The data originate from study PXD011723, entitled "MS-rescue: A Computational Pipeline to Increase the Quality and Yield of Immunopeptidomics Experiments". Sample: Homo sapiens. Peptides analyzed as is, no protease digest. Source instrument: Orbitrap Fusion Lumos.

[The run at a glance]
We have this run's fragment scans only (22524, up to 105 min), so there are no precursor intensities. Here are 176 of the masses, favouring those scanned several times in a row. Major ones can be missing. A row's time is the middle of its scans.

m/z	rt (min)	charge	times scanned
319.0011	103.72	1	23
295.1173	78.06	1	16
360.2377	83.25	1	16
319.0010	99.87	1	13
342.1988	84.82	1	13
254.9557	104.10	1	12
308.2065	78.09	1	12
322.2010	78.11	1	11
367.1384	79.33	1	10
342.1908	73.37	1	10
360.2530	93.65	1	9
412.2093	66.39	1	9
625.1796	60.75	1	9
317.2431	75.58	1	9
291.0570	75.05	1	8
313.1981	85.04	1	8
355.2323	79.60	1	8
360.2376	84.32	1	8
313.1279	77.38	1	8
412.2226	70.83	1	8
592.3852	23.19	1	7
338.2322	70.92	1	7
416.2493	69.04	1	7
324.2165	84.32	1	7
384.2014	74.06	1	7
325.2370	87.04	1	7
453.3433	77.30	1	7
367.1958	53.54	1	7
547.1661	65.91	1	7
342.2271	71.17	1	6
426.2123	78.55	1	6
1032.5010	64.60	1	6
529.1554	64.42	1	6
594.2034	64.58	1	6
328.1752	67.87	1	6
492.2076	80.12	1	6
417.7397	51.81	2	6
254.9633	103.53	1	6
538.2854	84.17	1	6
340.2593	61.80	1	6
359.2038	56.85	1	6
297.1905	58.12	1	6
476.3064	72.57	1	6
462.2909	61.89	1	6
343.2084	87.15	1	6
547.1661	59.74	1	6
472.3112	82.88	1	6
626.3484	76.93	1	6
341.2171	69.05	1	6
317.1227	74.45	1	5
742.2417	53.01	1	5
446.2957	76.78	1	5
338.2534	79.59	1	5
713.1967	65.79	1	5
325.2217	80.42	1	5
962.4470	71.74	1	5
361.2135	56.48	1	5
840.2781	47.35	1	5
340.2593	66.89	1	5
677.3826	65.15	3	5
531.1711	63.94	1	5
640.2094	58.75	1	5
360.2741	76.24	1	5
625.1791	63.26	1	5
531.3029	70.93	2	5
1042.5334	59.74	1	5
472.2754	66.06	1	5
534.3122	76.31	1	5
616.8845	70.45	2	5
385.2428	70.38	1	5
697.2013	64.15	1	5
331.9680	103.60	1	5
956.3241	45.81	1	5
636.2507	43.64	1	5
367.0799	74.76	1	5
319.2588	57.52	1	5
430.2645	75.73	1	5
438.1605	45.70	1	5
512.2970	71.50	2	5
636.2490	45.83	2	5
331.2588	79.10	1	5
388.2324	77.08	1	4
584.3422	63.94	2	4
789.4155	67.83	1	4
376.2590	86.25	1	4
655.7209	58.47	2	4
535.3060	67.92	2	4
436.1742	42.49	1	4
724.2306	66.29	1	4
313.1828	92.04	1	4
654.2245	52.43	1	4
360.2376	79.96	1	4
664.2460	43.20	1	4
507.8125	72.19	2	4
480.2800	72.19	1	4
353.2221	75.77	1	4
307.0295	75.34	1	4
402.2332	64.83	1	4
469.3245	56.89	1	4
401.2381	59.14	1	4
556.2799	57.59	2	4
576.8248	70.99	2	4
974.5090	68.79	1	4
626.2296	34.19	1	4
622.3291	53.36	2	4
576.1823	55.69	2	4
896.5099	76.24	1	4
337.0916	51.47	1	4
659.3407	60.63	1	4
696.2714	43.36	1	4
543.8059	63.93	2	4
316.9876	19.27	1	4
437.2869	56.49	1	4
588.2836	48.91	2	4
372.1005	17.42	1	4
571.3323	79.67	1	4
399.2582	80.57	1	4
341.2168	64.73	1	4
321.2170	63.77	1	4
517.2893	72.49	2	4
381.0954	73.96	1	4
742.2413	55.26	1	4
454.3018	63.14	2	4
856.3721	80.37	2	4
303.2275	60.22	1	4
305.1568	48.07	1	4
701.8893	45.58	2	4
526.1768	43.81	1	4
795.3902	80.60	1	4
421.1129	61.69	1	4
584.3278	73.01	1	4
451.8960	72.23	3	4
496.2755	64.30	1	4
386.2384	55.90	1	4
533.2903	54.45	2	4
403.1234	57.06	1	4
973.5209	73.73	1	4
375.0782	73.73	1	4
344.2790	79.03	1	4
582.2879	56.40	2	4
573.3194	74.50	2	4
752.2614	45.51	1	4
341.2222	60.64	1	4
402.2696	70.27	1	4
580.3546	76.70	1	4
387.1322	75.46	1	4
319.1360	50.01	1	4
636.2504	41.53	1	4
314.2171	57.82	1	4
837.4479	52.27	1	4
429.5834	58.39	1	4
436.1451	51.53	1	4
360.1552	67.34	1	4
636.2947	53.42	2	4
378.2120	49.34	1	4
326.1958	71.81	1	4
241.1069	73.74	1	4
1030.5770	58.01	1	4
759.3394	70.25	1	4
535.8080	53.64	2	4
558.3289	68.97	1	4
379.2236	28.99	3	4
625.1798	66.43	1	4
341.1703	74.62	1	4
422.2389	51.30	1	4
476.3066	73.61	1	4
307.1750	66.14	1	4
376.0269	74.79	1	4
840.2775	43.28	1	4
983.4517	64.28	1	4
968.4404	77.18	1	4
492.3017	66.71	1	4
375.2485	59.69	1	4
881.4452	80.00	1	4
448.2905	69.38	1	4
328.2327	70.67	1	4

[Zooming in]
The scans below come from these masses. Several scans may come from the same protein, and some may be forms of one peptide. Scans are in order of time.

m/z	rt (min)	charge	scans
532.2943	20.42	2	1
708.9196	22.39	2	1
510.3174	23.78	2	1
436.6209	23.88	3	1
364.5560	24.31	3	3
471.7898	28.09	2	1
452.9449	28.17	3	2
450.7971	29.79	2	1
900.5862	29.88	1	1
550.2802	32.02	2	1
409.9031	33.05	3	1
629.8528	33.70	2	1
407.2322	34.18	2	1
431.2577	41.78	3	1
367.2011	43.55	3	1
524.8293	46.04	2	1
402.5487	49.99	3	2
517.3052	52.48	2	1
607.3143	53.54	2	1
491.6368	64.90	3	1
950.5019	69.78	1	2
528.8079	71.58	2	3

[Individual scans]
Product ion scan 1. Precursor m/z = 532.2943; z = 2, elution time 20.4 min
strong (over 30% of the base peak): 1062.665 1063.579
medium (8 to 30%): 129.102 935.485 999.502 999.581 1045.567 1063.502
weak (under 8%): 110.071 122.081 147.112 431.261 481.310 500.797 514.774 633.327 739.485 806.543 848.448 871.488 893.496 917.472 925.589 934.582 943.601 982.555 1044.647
Top hit: KSSKPIM(ox)EK [high]
Source protein: Transcription factor HES-1 (HES1, Q14469)
Annotated peaks: 1063.579 precursor | 935.485 y8 | 129.102 y1-H2O | 633.327 y5 | 848.448 y7 | 871.488 y8-CH4SO | 917.472 b8 | 431.261 b4 | 147.112 y1

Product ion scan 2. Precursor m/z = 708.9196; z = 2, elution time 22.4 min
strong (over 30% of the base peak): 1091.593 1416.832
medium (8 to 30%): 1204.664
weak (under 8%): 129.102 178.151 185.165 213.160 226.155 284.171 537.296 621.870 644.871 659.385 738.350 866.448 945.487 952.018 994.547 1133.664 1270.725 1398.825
Top hit: VLLPKKTESHHK [very high]
Source protein: Histone H2A type 2-A (H2AC18, Q6FI13) (or a close relative)
Annotated peaks: 1416.832 precursor | 1091.593 y9 | 1270.725 b11 | 213.160 b2 | 1133.664 b10 | 866.448 y7 | 129.102 y1-H2O | 284.171 y2 | 994.547 y8 | 185.165 a2 | 537.296 y9-H2O^2 | 738.350 y6 | 659.385 y11^2

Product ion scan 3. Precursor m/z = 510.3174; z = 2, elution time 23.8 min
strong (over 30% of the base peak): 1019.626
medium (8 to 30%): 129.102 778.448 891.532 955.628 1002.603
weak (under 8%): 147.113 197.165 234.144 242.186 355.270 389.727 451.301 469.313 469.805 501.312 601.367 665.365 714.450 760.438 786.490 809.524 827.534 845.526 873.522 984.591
Top hit: KILGKM(ox)VSK [very high]
Source protein: Tumor necrosis factor alpha-induced protein 8 (TNFAIP8, O95379)
Annotated peaks: 1019.626 precursor | 778.448 y7 | 129.102 y1-H2O | 891.532 y8 | 714.450 y7-CH4SO | 665.365 y6 | 827.534 y8-CH4SO | 873.522 b8 | 501.312 precursor-H2O^2 | 601.367 y6-CH4SO | 242.186 b2 | 234.144 y2 | 147.113 y1 | 389.727 y7^2 | 355.270 b3 | 786.490 b7 | 845.526 a8 | 760.438 y7-H2O | 809.524 b8-CH4SO

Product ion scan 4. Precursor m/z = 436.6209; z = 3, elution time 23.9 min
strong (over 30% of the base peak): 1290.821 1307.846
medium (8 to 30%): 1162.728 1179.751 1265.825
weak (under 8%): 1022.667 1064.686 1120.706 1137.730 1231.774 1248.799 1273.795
Top hit: RLRGVRAVRPK [low]
Source protein: Large ribosomal subunit protein eL34 (RPL34, P49207), if the peptide is right
Annotated peaks: 1307.846 precursor | 1064.686 b9

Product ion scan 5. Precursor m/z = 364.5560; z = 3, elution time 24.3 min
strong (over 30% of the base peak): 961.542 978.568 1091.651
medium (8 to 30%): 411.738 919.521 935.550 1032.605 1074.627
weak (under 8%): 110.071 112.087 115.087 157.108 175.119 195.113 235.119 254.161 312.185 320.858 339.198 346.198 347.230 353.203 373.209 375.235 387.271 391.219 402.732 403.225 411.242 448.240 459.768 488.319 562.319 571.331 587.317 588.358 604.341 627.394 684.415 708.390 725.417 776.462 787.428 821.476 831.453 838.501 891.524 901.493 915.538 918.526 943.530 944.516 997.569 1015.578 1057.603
Top hit: RPHGRTVRL [very high]
Source protein: Ribosome production factor 1 (RPF1, Q9H9Y2)
Annotated peaks: 1091.651 precursor | 935.550 y8 | 684.415 y6-NH3 | 411.242 y7-NH3^2 | 254.161 b2 | 943.530 b8-NH3 | 838.501 y7 | 488.319 y4 | 459.768 y8-NH3^2 | 391.219 b3 | 373.209 b3-H2O | 110.071 immonium H | 402.732 b7^2 | 821.476 y7-NH3 | 918.526 y8-NH3 | 787.428 b7-NH3 | 604.341 b5 | 112.087 immonium R-NH3 | 587.317 b5-NH3 | 387.271 y3 | 448.240 b4 | 627.394 y5-NH3

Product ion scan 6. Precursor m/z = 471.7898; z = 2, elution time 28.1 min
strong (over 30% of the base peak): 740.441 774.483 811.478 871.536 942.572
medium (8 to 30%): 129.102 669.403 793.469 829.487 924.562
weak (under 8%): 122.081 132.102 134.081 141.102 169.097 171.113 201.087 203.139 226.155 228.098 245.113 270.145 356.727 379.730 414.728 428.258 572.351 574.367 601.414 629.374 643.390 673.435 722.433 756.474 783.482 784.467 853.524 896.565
Top hit: APTVRSKAL [very high]
Source protein: Condensin-2 complex subunit D3 (NCAPD3, P42695)
Annotated peaks: 942.572 precursor | 871.536 y8 | 774.483 y7 | 740.441 b7 | 811.478 b8 | 669.403 int(PTVRSK) | 793.469 b8-H2O | 673.435 y6 | 853.524 y8-H2O | 141.102 a2 | 722.433 b7-H2O | 169.097 b2 | 203.139 y2 | 756.474 y7-H2O | 783.482 a8 | 574.367 y5 | 132.102 y1 | 270.145 b3

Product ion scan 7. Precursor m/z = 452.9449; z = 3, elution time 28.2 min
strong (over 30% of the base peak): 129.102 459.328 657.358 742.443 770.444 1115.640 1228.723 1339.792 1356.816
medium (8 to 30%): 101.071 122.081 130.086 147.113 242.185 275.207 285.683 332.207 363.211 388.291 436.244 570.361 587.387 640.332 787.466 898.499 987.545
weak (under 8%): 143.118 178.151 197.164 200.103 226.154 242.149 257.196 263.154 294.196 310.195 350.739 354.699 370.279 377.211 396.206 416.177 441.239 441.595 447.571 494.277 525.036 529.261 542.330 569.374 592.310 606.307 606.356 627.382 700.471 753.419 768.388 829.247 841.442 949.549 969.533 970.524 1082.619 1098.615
Top hit: KLKGDDLQAIKK [very high]
Source protein: Heterogeneous nuclear ribonucleoproteins C1/C2 (HNRNPC, P07910)
Annotated peaks: 129.102 y1-H2O | 1356.816 precursor | 459.328 y4 | 657.358 b6 | 770.444 b7 | 1228.723 y11 | 742.443 a7 | 1115.640 y10 | 570.361 y5-NH3 | 587.387 y5 | 640.332 b6-NH3 | 987.545 y9 | 275.207 y2 | 147.113 y1 | 898.499 b8 | 130.086 y1-NH3 | 242.185 b2 | 388.291 y3 | 285.683 y5-NH3^2 | 101.071 immonium Q | 969.533 b9 | 257.196 y2-H2O | 350.739 y6^2 | 1098.615 y10-NH3 | 970.524 y9-NH3 | 1082.619 b10 | 494.277 y9^2 | 700.471 y6 | 441.239 b8-NH3^2 | 753.419 b7-NH3 | 377.211 b7-NH3^2 | 263.154 b5-NH3^2 | 242.149 int(LQ) | 542.330 b5 | 416.177 int(KGDD) | 294.196 y5^2 | 200.103 int(QA) | 370.279 b3 | 606.356 y11-NH3^2

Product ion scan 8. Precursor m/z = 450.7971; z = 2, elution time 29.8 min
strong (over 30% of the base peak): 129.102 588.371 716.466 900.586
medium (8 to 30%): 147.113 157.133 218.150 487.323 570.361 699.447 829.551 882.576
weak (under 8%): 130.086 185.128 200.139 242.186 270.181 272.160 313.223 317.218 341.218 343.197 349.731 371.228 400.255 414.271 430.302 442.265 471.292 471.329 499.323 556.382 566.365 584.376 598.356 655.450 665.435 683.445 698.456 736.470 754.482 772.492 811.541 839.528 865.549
Top hit: ALKTGIVAK [very high]
Source protein: Telomerase RNA component interacting RNase (TRIR, Q9BQ61)
Annotated peaks: 716.466 y7 | 900.586 precursor | 588.371 y6 | 129.102 y1-H2O | 157.133 a2 | 829.551 y8 | 487.323 y5 | 218.150 y2 | 147.113 y1 | 570.361 y6-H2O | 584.376 b6 | 683.445 b7 | 185.128 b2 | 811.541 y8-H2O | 317.218 y3 | 130.086 y1-NH3 | 414.271 b4 | 272.160 int(TGI) | 754.482 b8 | 698.456 y7-H2O | 371.228 int(TGIV) | 242.186 int(LK) | 400.255 int(LKTG) | 349.731 y7-H2O^2 | 200.139 y2-H2O | 471.292 b5 | 665.435 b7-H2O | 655.450 a7 | 556.382 a6 | 313.223 b3 | 341.218 int(GIVA) | 270.181 int(GIV) | 566.365 b6-H2O | 430.302 y4 | 736.470 b8-H2O

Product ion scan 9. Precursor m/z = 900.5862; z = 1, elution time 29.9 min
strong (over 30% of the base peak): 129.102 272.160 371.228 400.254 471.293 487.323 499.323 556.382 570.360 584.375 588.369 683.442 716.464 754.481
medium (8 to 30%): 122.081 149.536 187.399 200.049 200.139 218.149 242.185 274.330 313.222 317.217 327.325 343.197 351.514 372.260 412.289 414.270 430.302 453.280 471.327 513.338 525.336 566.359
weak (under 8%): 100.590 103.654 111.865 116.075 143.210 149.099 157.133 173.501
The same neutral mass as scan 8, at another charge and at about the same time. Shared peaks include scan 8's b7, b8, y2, y3, y4, y5, y6 and y7.
Top hit: ALKTGIVAK [very high]
Source protein: Telomerase RNA component interacting RNase (TRIR, Q9BQ61)
Annotated peaks: 584.375 b6 | 129.102 y1-H2O | 683.442 b7 | 556.382 a6 | 588.369 y6 | 487.323 y5 | 471.293 b5 | 754.481 b8 | 716.464 y7 | 570.360 y6-H2O | 400.254 int(LKTG) | 272.160 int(TGI) | 371.228 int(TGIV) | 414.270 b4 | 317.217 y3 | 430.302 y4 | 313.222 b3 | 218.149 y2 | 453.280 b5-H2O | 412.289 y4-H2O | 242.185 int(LK) | 566.359 b6-H2O | 200.139 y2-H2O | 157.133 a2

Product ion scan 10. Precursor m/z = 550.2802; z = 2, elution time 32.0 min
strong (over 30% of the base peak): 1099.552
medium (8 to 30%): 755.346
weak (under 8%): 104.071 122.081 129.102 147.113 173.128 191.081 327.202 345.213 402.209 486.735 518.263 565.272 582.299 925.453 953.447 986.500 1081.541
Top hit: not identified

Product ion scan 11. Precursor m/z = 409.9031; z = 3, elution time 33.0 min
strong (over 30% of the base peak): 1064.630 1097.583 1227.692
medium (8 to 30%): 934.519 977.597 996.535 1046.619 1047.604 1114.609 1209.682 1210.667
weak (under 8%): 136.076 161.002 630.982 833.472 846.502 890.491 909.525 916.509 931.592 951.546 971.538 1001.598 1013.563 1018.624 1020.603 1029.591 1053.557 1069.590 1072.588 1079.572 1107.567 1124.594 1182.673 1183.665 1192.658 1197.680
Top hit: LTYRRRLSY [very high]
Source protein: Large ribosomal subunit protein eL34 (RPL34, P49207)
Annotated peaks: 1227.692 precursor | 1097.583 y8-NH3 | 1114.609 y8 | 996.535 y7-NH3 | 1046.619 b8 | 136.076 immonium Y | 833.472 y6-NH3 | 1029.591 b8-NH3 | 846.502 b6 | 1013.563 y7 | 1018.624 a8

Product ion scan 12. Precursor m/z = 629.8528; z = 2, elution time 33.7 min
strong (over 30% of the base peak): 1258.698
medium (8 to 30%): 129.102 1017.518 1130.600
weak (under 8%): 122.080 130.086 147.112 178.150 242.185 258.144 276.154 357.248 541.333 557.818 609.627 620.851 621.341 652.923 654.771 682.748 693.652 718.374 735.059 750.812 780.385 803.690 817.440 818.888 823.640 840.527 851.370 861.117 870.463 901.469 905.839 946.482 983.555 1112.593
Top hit: KLAEVSQNIEK [very high]
Source protein: Formin-binding protein 1 (FNBP1, Q96RU3)
Annotated peaks: 1258.698 precursor | 1017.518 y9 | 129.102 y1-H2O | 1130.600 y10 | 718.374 y6 | 1112.593 b10 | 946.482 y8 | 817.440 y7 | 621.341 precursor-NH3^2 | 147.112 y1 | 870.463 b8 | 983.555 b9 | 242.185 b2 | 276.154 y2 | 258.144 y2-H2O | 541.333 b5 | 130.086 y1-NH3 | 620.851 precursor-H2O^2

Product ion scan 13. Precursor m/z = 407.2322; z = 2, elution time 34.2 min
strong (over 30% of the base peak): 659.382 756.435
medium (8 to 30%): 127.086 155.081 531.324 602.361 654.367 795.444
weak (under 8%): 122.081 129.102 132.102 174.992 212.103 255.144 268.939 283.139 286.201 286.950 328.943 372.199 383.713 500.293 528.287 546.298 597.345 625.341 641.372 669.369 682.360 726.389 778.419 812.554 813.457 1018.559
Top hit: GPGASRGVL [very high]
Source protein: ATP-binding cassette sub-family B member 10, mitochondrial (ABCB10, Q9NRK6)
Annotated peaks: 659.382 y7 | 756.435 y8 | 127.086 a2 | 531.324 y5 | 654.367 a8 | 602.361 y6 | 155.081 b2 | 682.360 b8 | 212.103 b3 | 255.144 a4 | 132.102 y1 | 813.457 precursor | 641.372 y7-H2O | 372.199 int(GASR) | 283.139 b4

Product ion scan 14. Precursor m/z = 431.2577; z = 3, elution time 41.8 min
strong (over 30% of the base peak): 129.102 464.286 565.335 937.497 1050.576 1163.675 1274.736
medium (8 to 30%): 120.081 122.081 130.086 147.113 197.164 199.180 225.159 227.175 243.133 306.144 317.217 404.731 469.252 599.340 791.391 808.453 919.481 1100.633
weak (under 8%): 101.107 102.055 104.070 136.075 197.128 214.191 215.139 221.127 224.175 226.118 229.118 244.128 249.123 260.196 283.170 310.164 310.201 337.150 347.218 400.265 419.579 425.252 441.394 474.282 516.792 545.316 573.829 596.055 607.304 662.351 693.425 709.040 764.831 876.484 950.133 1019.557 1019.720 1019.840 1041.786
Top hit: KIIEDKTFGLK [very high]
Source protein: Zinc finger CCCH domain-containing protein 15 (ZC3H15, Q8WU90)
Annotated peaks: 129.102 y1-H2O | 937.497 y8 | 1050.576 y9 | 565.335 y5 | 464.286 y4 | 1163.675 y10 | 147.113 y1 | 199.180 int(II-CO) | 130.086 y1-NH3 | 808.453 y7 | 919.481 y8-H2O | 317.217 y3 | 120.081 immonium F | 243.133 int(IE) | 225.159 b2-NH3 | 404.731 y7^2 | 469.252 y8^2 | 599.340 b5 | 227.175 int(II) | 306.144 int(TFG) | 516.792 b9^2 | 215.139 int(IE-CO) | 221.127 int(TF-CO) | 347.218 y6^2 | 693.425 y6 | 101.107 a1 | 260.196 y2 | 425.252 precursor-H2O^3 | 224.175 b2-H2O | 249.123 int(TF) | 214.191 a2 | 283.170 y5^2 | 102.055 immonium E | 244.128 int(DK) | 573.829 y10-NH3^2

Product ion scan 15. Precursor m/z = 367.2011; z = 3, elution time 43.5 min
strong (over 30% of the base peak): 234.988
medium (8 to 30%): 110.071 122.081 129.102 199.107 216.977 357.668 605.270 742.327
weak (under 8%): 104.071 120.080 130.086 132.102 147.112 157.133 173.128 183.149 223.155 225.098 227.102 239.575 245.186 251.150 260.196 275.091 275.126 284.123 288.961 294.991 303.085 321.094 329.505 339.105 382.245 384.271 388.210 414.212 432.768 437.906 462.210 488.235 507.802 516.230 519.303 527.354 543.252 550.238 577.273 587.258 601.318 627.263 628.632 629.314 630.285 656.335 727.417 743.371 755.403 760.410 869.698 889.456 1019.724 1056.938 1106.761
Top hit: LPEGPSHHLL [high]
Source protein: Microtubule organization protein AKNA (AKNA, Q7Z591)
Annotated peaks: 110.071 immonium H | 760.410 y7 | 382.245 y3 | 889.456 y8 | 329.505 y9^3 | 519.303 y4 | 245.186 y2 | 183.149 a2 | 132.102 y1

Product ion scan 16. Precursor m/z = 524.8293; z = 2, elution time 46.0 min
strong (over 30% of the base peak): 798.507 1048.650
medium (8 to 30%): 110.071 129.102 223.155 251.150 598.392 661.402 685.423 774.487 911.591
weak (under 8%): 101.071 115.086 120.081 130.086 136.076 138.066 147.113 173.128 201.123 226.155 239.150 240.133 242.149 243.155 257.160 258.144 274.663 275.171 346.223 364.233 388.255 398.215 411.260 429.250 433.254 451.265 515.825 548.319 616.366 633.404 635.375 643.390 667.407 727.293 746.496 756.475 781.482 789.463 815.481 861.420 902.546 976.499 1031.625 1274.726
Top hit: HLISPLIQK [very high]
Source protein: Nardilysin (NRDC, O43847)
Annotated peaks: 1048.650 precursor | 798.507 y7 | 251.150 b2 | 661.402 b6 | 911.591 y8 | 223.155 a2 | 129.102 y1-H2O | 774.487 b7 | 110.071 immonium H | 685.423 y6 | 598.392 y5 | 258.144 y2-NH3 | 275.171 y2 | 902.546 b8 | 147.113 y1 | 364.233 b3 | 257.160 y2-H2O | 388.255 y3 | 451.265 b4 | 346.223 b3-H2O | 746.496 a7 | 411.260 int(LISP) | 101.071 immonium Q | 515.825 precursor-H2O^2 | 130.086 y1-NH3 | 433.254 b4-H2O | 201.123 int(IS) | 274.663 b5^2 | 633.404 a6 | 242.149 int(IQ) | 781.482 y7-NH3 | 643.390 b6-H2O | 548.319 b5 | 667.407 y6-H2O | 173.128 int(IS-CO) | 756.475 b7-H2O

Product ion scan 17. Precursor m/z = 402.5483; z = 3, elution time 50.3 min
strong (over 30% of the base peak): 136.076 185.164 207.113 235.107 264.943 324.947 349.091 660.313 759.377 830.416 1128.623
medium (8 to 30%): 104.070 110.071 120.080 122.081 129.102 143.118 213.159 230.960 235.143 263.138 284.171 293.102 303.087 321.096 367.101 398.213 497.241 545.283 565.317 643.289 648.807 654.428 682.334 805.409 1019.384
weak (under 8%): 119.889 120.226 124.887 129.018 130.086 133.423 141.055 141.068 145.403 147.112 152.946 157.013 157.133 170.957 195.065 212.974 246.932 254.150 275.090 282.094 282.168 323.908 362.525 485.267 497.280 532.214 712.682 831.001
Top hit: IVYAVDFNHK [very high]
Source protein: Cleavage and polyadenylation specificity factor subunit 2 (CPSF2, Q9P2I0)
Annotated peaks: 136.076 immonium Y | 830.416 y7 | 185.164 a2 | 759.377 y6 | 660.313 y5 | 129.102 y1-H2O | 545.283 y4 | 284.171 y2 | 213.159 b2 | 110.071 immonium H | 398.213 y3 | 120.080 immonium F | 497.241 y8^2 | 643.289 y5-NH3 | 147.112 y1 | 130.086 y1-NH3

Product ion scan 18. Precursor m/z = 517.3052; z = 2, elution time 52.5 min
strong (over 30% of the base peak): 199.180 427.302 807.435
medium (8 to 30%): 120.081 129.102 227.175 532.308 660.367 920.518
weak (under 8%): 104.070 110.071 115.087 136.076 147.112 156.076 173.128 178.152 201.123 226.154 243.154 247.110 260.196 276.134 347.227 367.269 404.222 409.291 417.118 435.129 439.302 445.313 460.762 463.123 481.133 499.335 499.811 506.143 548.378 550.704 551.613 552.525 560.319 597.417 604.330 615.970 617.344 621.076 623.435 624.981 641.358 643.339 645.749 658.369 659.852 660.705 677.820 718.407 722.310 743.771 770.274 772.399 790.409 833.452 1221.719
Top hit: IIFQGQSLK [very high]
Source protein: Splicing factor U2AF 65 kDa subunit (U2AF2, P26368)
Annotated peaks: 807.435 y7 | 199.180 a2 | 920.518 y8 | 532.308 y5 | 129.102 y1-H2O | 227.175 b2 | 660.367 y6 | 120.081 immonium F | 173.128 int(SL-CO) | 643.339 y6-NH3 | 404.222 y7^2 | 276.134 int(FQ) | 201.123 int(SL) | 347.227 y3 | 147.112 y1 | 260.196 y2 | 790.409 y7-NH3 | 460.762 y8^2

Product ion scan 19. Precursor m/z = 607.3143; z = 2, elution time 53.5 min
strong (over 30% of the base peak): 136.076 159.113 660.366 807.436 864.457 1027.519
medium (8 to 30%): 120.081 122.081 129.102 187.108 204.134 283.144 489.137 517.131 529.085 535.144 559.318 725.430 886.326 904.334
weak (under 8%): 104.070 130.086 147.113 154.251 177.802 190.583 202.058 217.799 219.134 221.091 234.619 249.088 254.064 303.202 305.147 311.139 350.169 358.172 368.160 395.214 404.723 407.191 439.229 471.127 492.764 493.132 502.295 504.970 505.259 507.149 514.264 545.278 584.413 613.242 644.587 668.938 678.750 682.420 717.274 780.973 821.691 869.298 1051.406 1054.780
Top hit: SVYGFTGAQVGK [very high]
Source protein: DNA polymerase delta catalytic subunit (POLD1, P28340)
Annotated peaks: 1027.519 y10 | 864.457 y9 | 136.076 immonium Y | 159.113 a2 | 660.366 y7 | 807.436 y8 | 559.318 y6 | 187.108 b2 | 120.081 immonium F | 204.134 y2 | 129.102 y1-H2O | 221.091 int(YG) | 514.264 y10^2 | 407.191 b4 | 358.172 int(TGAQ) | 505.259 y10-H2O^2 | 147.113 y1 | 303.202 y3 | 350.169 b3 | 368.160 int(YGF) | 502.295 y5 | 395.214 y8-H2O^2 | 130.086 y1-NH3

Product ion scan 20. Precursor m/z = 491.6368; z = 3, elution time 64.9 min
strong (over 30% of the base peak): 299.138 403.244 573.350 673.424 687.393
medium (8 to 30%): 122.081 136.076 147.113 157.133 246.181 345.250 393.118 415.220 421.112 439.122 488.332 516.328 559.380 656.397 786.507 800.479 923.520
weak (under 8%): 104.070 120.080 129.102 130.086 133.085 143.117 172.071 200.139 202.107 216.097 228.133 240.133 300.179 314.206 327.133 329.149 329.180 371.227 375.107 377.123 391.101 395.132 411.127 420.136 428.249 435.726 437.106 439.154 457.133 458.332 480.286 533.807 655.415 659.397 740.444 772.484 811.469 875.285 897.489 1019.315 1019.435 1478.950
Top hit: RVFIGNLNTLVVK [very high]
Source protein: Heterogeneous nuclear ribonucleoproteins C1/C2 (HNRNPC, P07910) (or a close relative)
Annotated peaks: 687.393 b6 | 403.244 b3 | 673.424 y6 | 573.350 b5 | 559.380 y5 | 516.328 b4 | 246.181 y2 | 488.332 a4 | 786.507 y7 | 147.113 y1 | 345.250 y3 | 800.479 b7 | 656.397 y6-NH3 | 129.102 y1-H2O | 458.332 y4 | 216.097 int(NT) | 659.397 a6 | 314.206 int(TLV) | 772.484 a7 | 655.415 y6-H2O | 120.080 b2-NH3^2 | 172.071 int(GN) | 428.249 int(NTLV) | 897.489 b8-NH3 | 329.180 int(LNT) | 228.133 int(NL) | 200.139 int(NL-CO) | 130.086 y1-NH3

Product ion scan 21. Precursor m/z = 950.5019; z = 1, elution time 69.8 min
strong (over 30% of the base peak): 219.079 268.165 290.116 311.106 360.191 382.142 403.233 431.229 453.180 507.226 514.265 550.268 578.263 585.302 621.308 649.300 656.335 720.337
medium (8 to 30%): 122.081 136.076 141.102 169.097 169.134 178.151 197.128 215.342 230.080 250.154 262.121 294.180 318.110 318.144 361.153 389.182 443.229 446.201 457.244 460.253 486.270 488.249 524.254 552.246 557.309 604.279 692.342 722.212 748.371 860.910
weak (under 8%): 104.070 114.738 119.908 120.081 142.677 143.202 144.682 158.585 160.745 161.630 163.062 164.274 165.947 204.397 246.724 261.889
Top hit: APVYM(ox)AAVL [high]; else APVYM(ox)AAVI [very low]
The I/L forms fit the peaks equally well.
Source protein: Histone H2A type 2-A (H2AC18, Q6FI13) (or a close relative)
Annotated peaks, taking the likeliest candidate: 578.263 b5 | 649.300 b6 | 507.226 int(PVYM(ox)) | 382.142 int(YM(ox)A) | 720.337 b7 | 656.335 b7-CH4SO | 585.302 b6-CH4SO | 621.308 a6 | 403.233 a4 | 360.191 int(PVY) | 268.165 b3 | 290.116 int(M(ox)AA) | 453.180 int(YM(ox)AA) | 431.229 b4 | 550.268 a5 | 514.265 b5-CH4SO | 169.097 b2 | 692.342 a7 | 389.182 int(M(ox)AAV) | 141.102 a2 | 136.076 immonium Y

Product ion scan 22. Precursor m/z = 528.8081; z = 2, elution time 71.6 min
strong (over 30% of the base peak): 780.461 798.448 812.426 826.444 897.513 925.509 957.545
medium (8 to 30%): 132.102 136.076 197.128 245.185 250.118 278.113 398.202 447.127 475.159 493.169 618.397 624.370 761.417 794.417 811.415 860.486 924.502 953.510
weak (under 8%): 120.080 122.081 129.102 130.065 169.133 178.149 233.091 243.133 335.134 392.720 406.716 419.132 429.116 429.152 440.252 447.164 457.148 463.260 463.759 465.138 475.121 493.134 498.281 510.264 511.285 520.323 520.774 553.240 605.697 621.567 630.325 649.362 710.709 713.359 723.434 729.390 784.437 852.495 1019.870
Top hit: VPVKDSWLL [high]
Source protein: RE1-silencing transcription factor (REST, Q13127)
Annotated peaks: 957.545 y8 | 812.426 b7 | 897.513 a8 | 925.509 b8 | 132.102 y1 | 860.486 y7 | 245.185 y2 | 794.417 b7-H2O | 761.417 y6 | 398.202 b7-NH3^2 | 197.128 b2 | 713.359 int(PVKDSW) | 169.133 a2 | 406.716 b7^2 | 440.252 int(PVKD) | 463.260 b8^2 | 784.437 a7

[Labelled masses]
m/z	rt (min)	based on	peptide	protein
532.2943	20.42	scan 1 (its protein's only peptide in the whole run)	KSSKPIM(ox)EK	HES1 (rests on one peptide)
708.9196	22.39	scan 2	VLLPKKTESHHK	H2AC18 (or a close relative)
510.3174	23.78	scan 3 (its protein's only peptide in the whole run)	KILGKM(ox)VSK	TNFAIP8 (rests on one peptide)
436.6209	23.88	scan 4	RLRGVRAVRPK (uncertain)	RPL34, if the peptide is right
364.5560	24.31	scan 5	RPHGRTVRL	RPF1
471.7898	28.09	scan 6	APTVRSKAL	NCAPD3
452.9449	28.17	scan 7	KLKGDDLQAIKK	HNRNPC
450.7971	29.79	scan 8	ALKTGIVAK	TRIR
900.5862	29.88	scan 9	ALKTGIVAK	TRIR
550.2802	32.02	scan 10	unassigned	-
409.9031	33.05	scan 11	LTYRRRLSY	RPL34
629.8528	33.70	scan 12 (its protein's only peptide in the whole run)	KLAEVSQNIEK	FNBP1 (rests on one peptide)
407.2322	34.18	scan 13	GPGASRGVL	ABCB10
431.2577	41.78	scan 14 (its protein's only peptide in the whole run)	KIIEDKTFGLK	ZC3H15 (rests on one peptide)
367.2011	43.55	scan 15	LPEGPSHHLL	AKNA
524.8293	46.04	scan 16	HLISPLIQK	NRDC
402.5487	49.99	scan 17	IVYAVDFNHK	CPSF2
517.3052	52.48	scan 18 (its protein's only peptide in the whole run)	IIFQGQSLK	U2AF2 (rests on one peptide)
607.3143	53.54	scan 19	SVYGFTGAQVGK	POLD1
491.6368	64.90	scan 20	RVFIGNLNTLVVK	HNRNPC (or a close relative)
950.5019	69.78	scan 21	APVYM(ox)AAVL	H2AC18 (or a close relative)
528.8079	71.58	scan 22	VPVKDSWLL	REST

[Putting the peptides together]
- Scans 2 and 21: 2 peptides of Histone H2A type 2-A (H2AC18, Q6FI13). These scans cover residues 48-56 and 115-126 of its 130 residues. Each could also come from a close relative.
- Scans 7 and 20: 2 peptides of Heterogeneous nuclear ribonucleoproteins C1/C2 (HNRNPC, P07910). These scans cover residues 17-29 and 187-198 of its 306 residues. 1 of the peptides could also come from a close relative.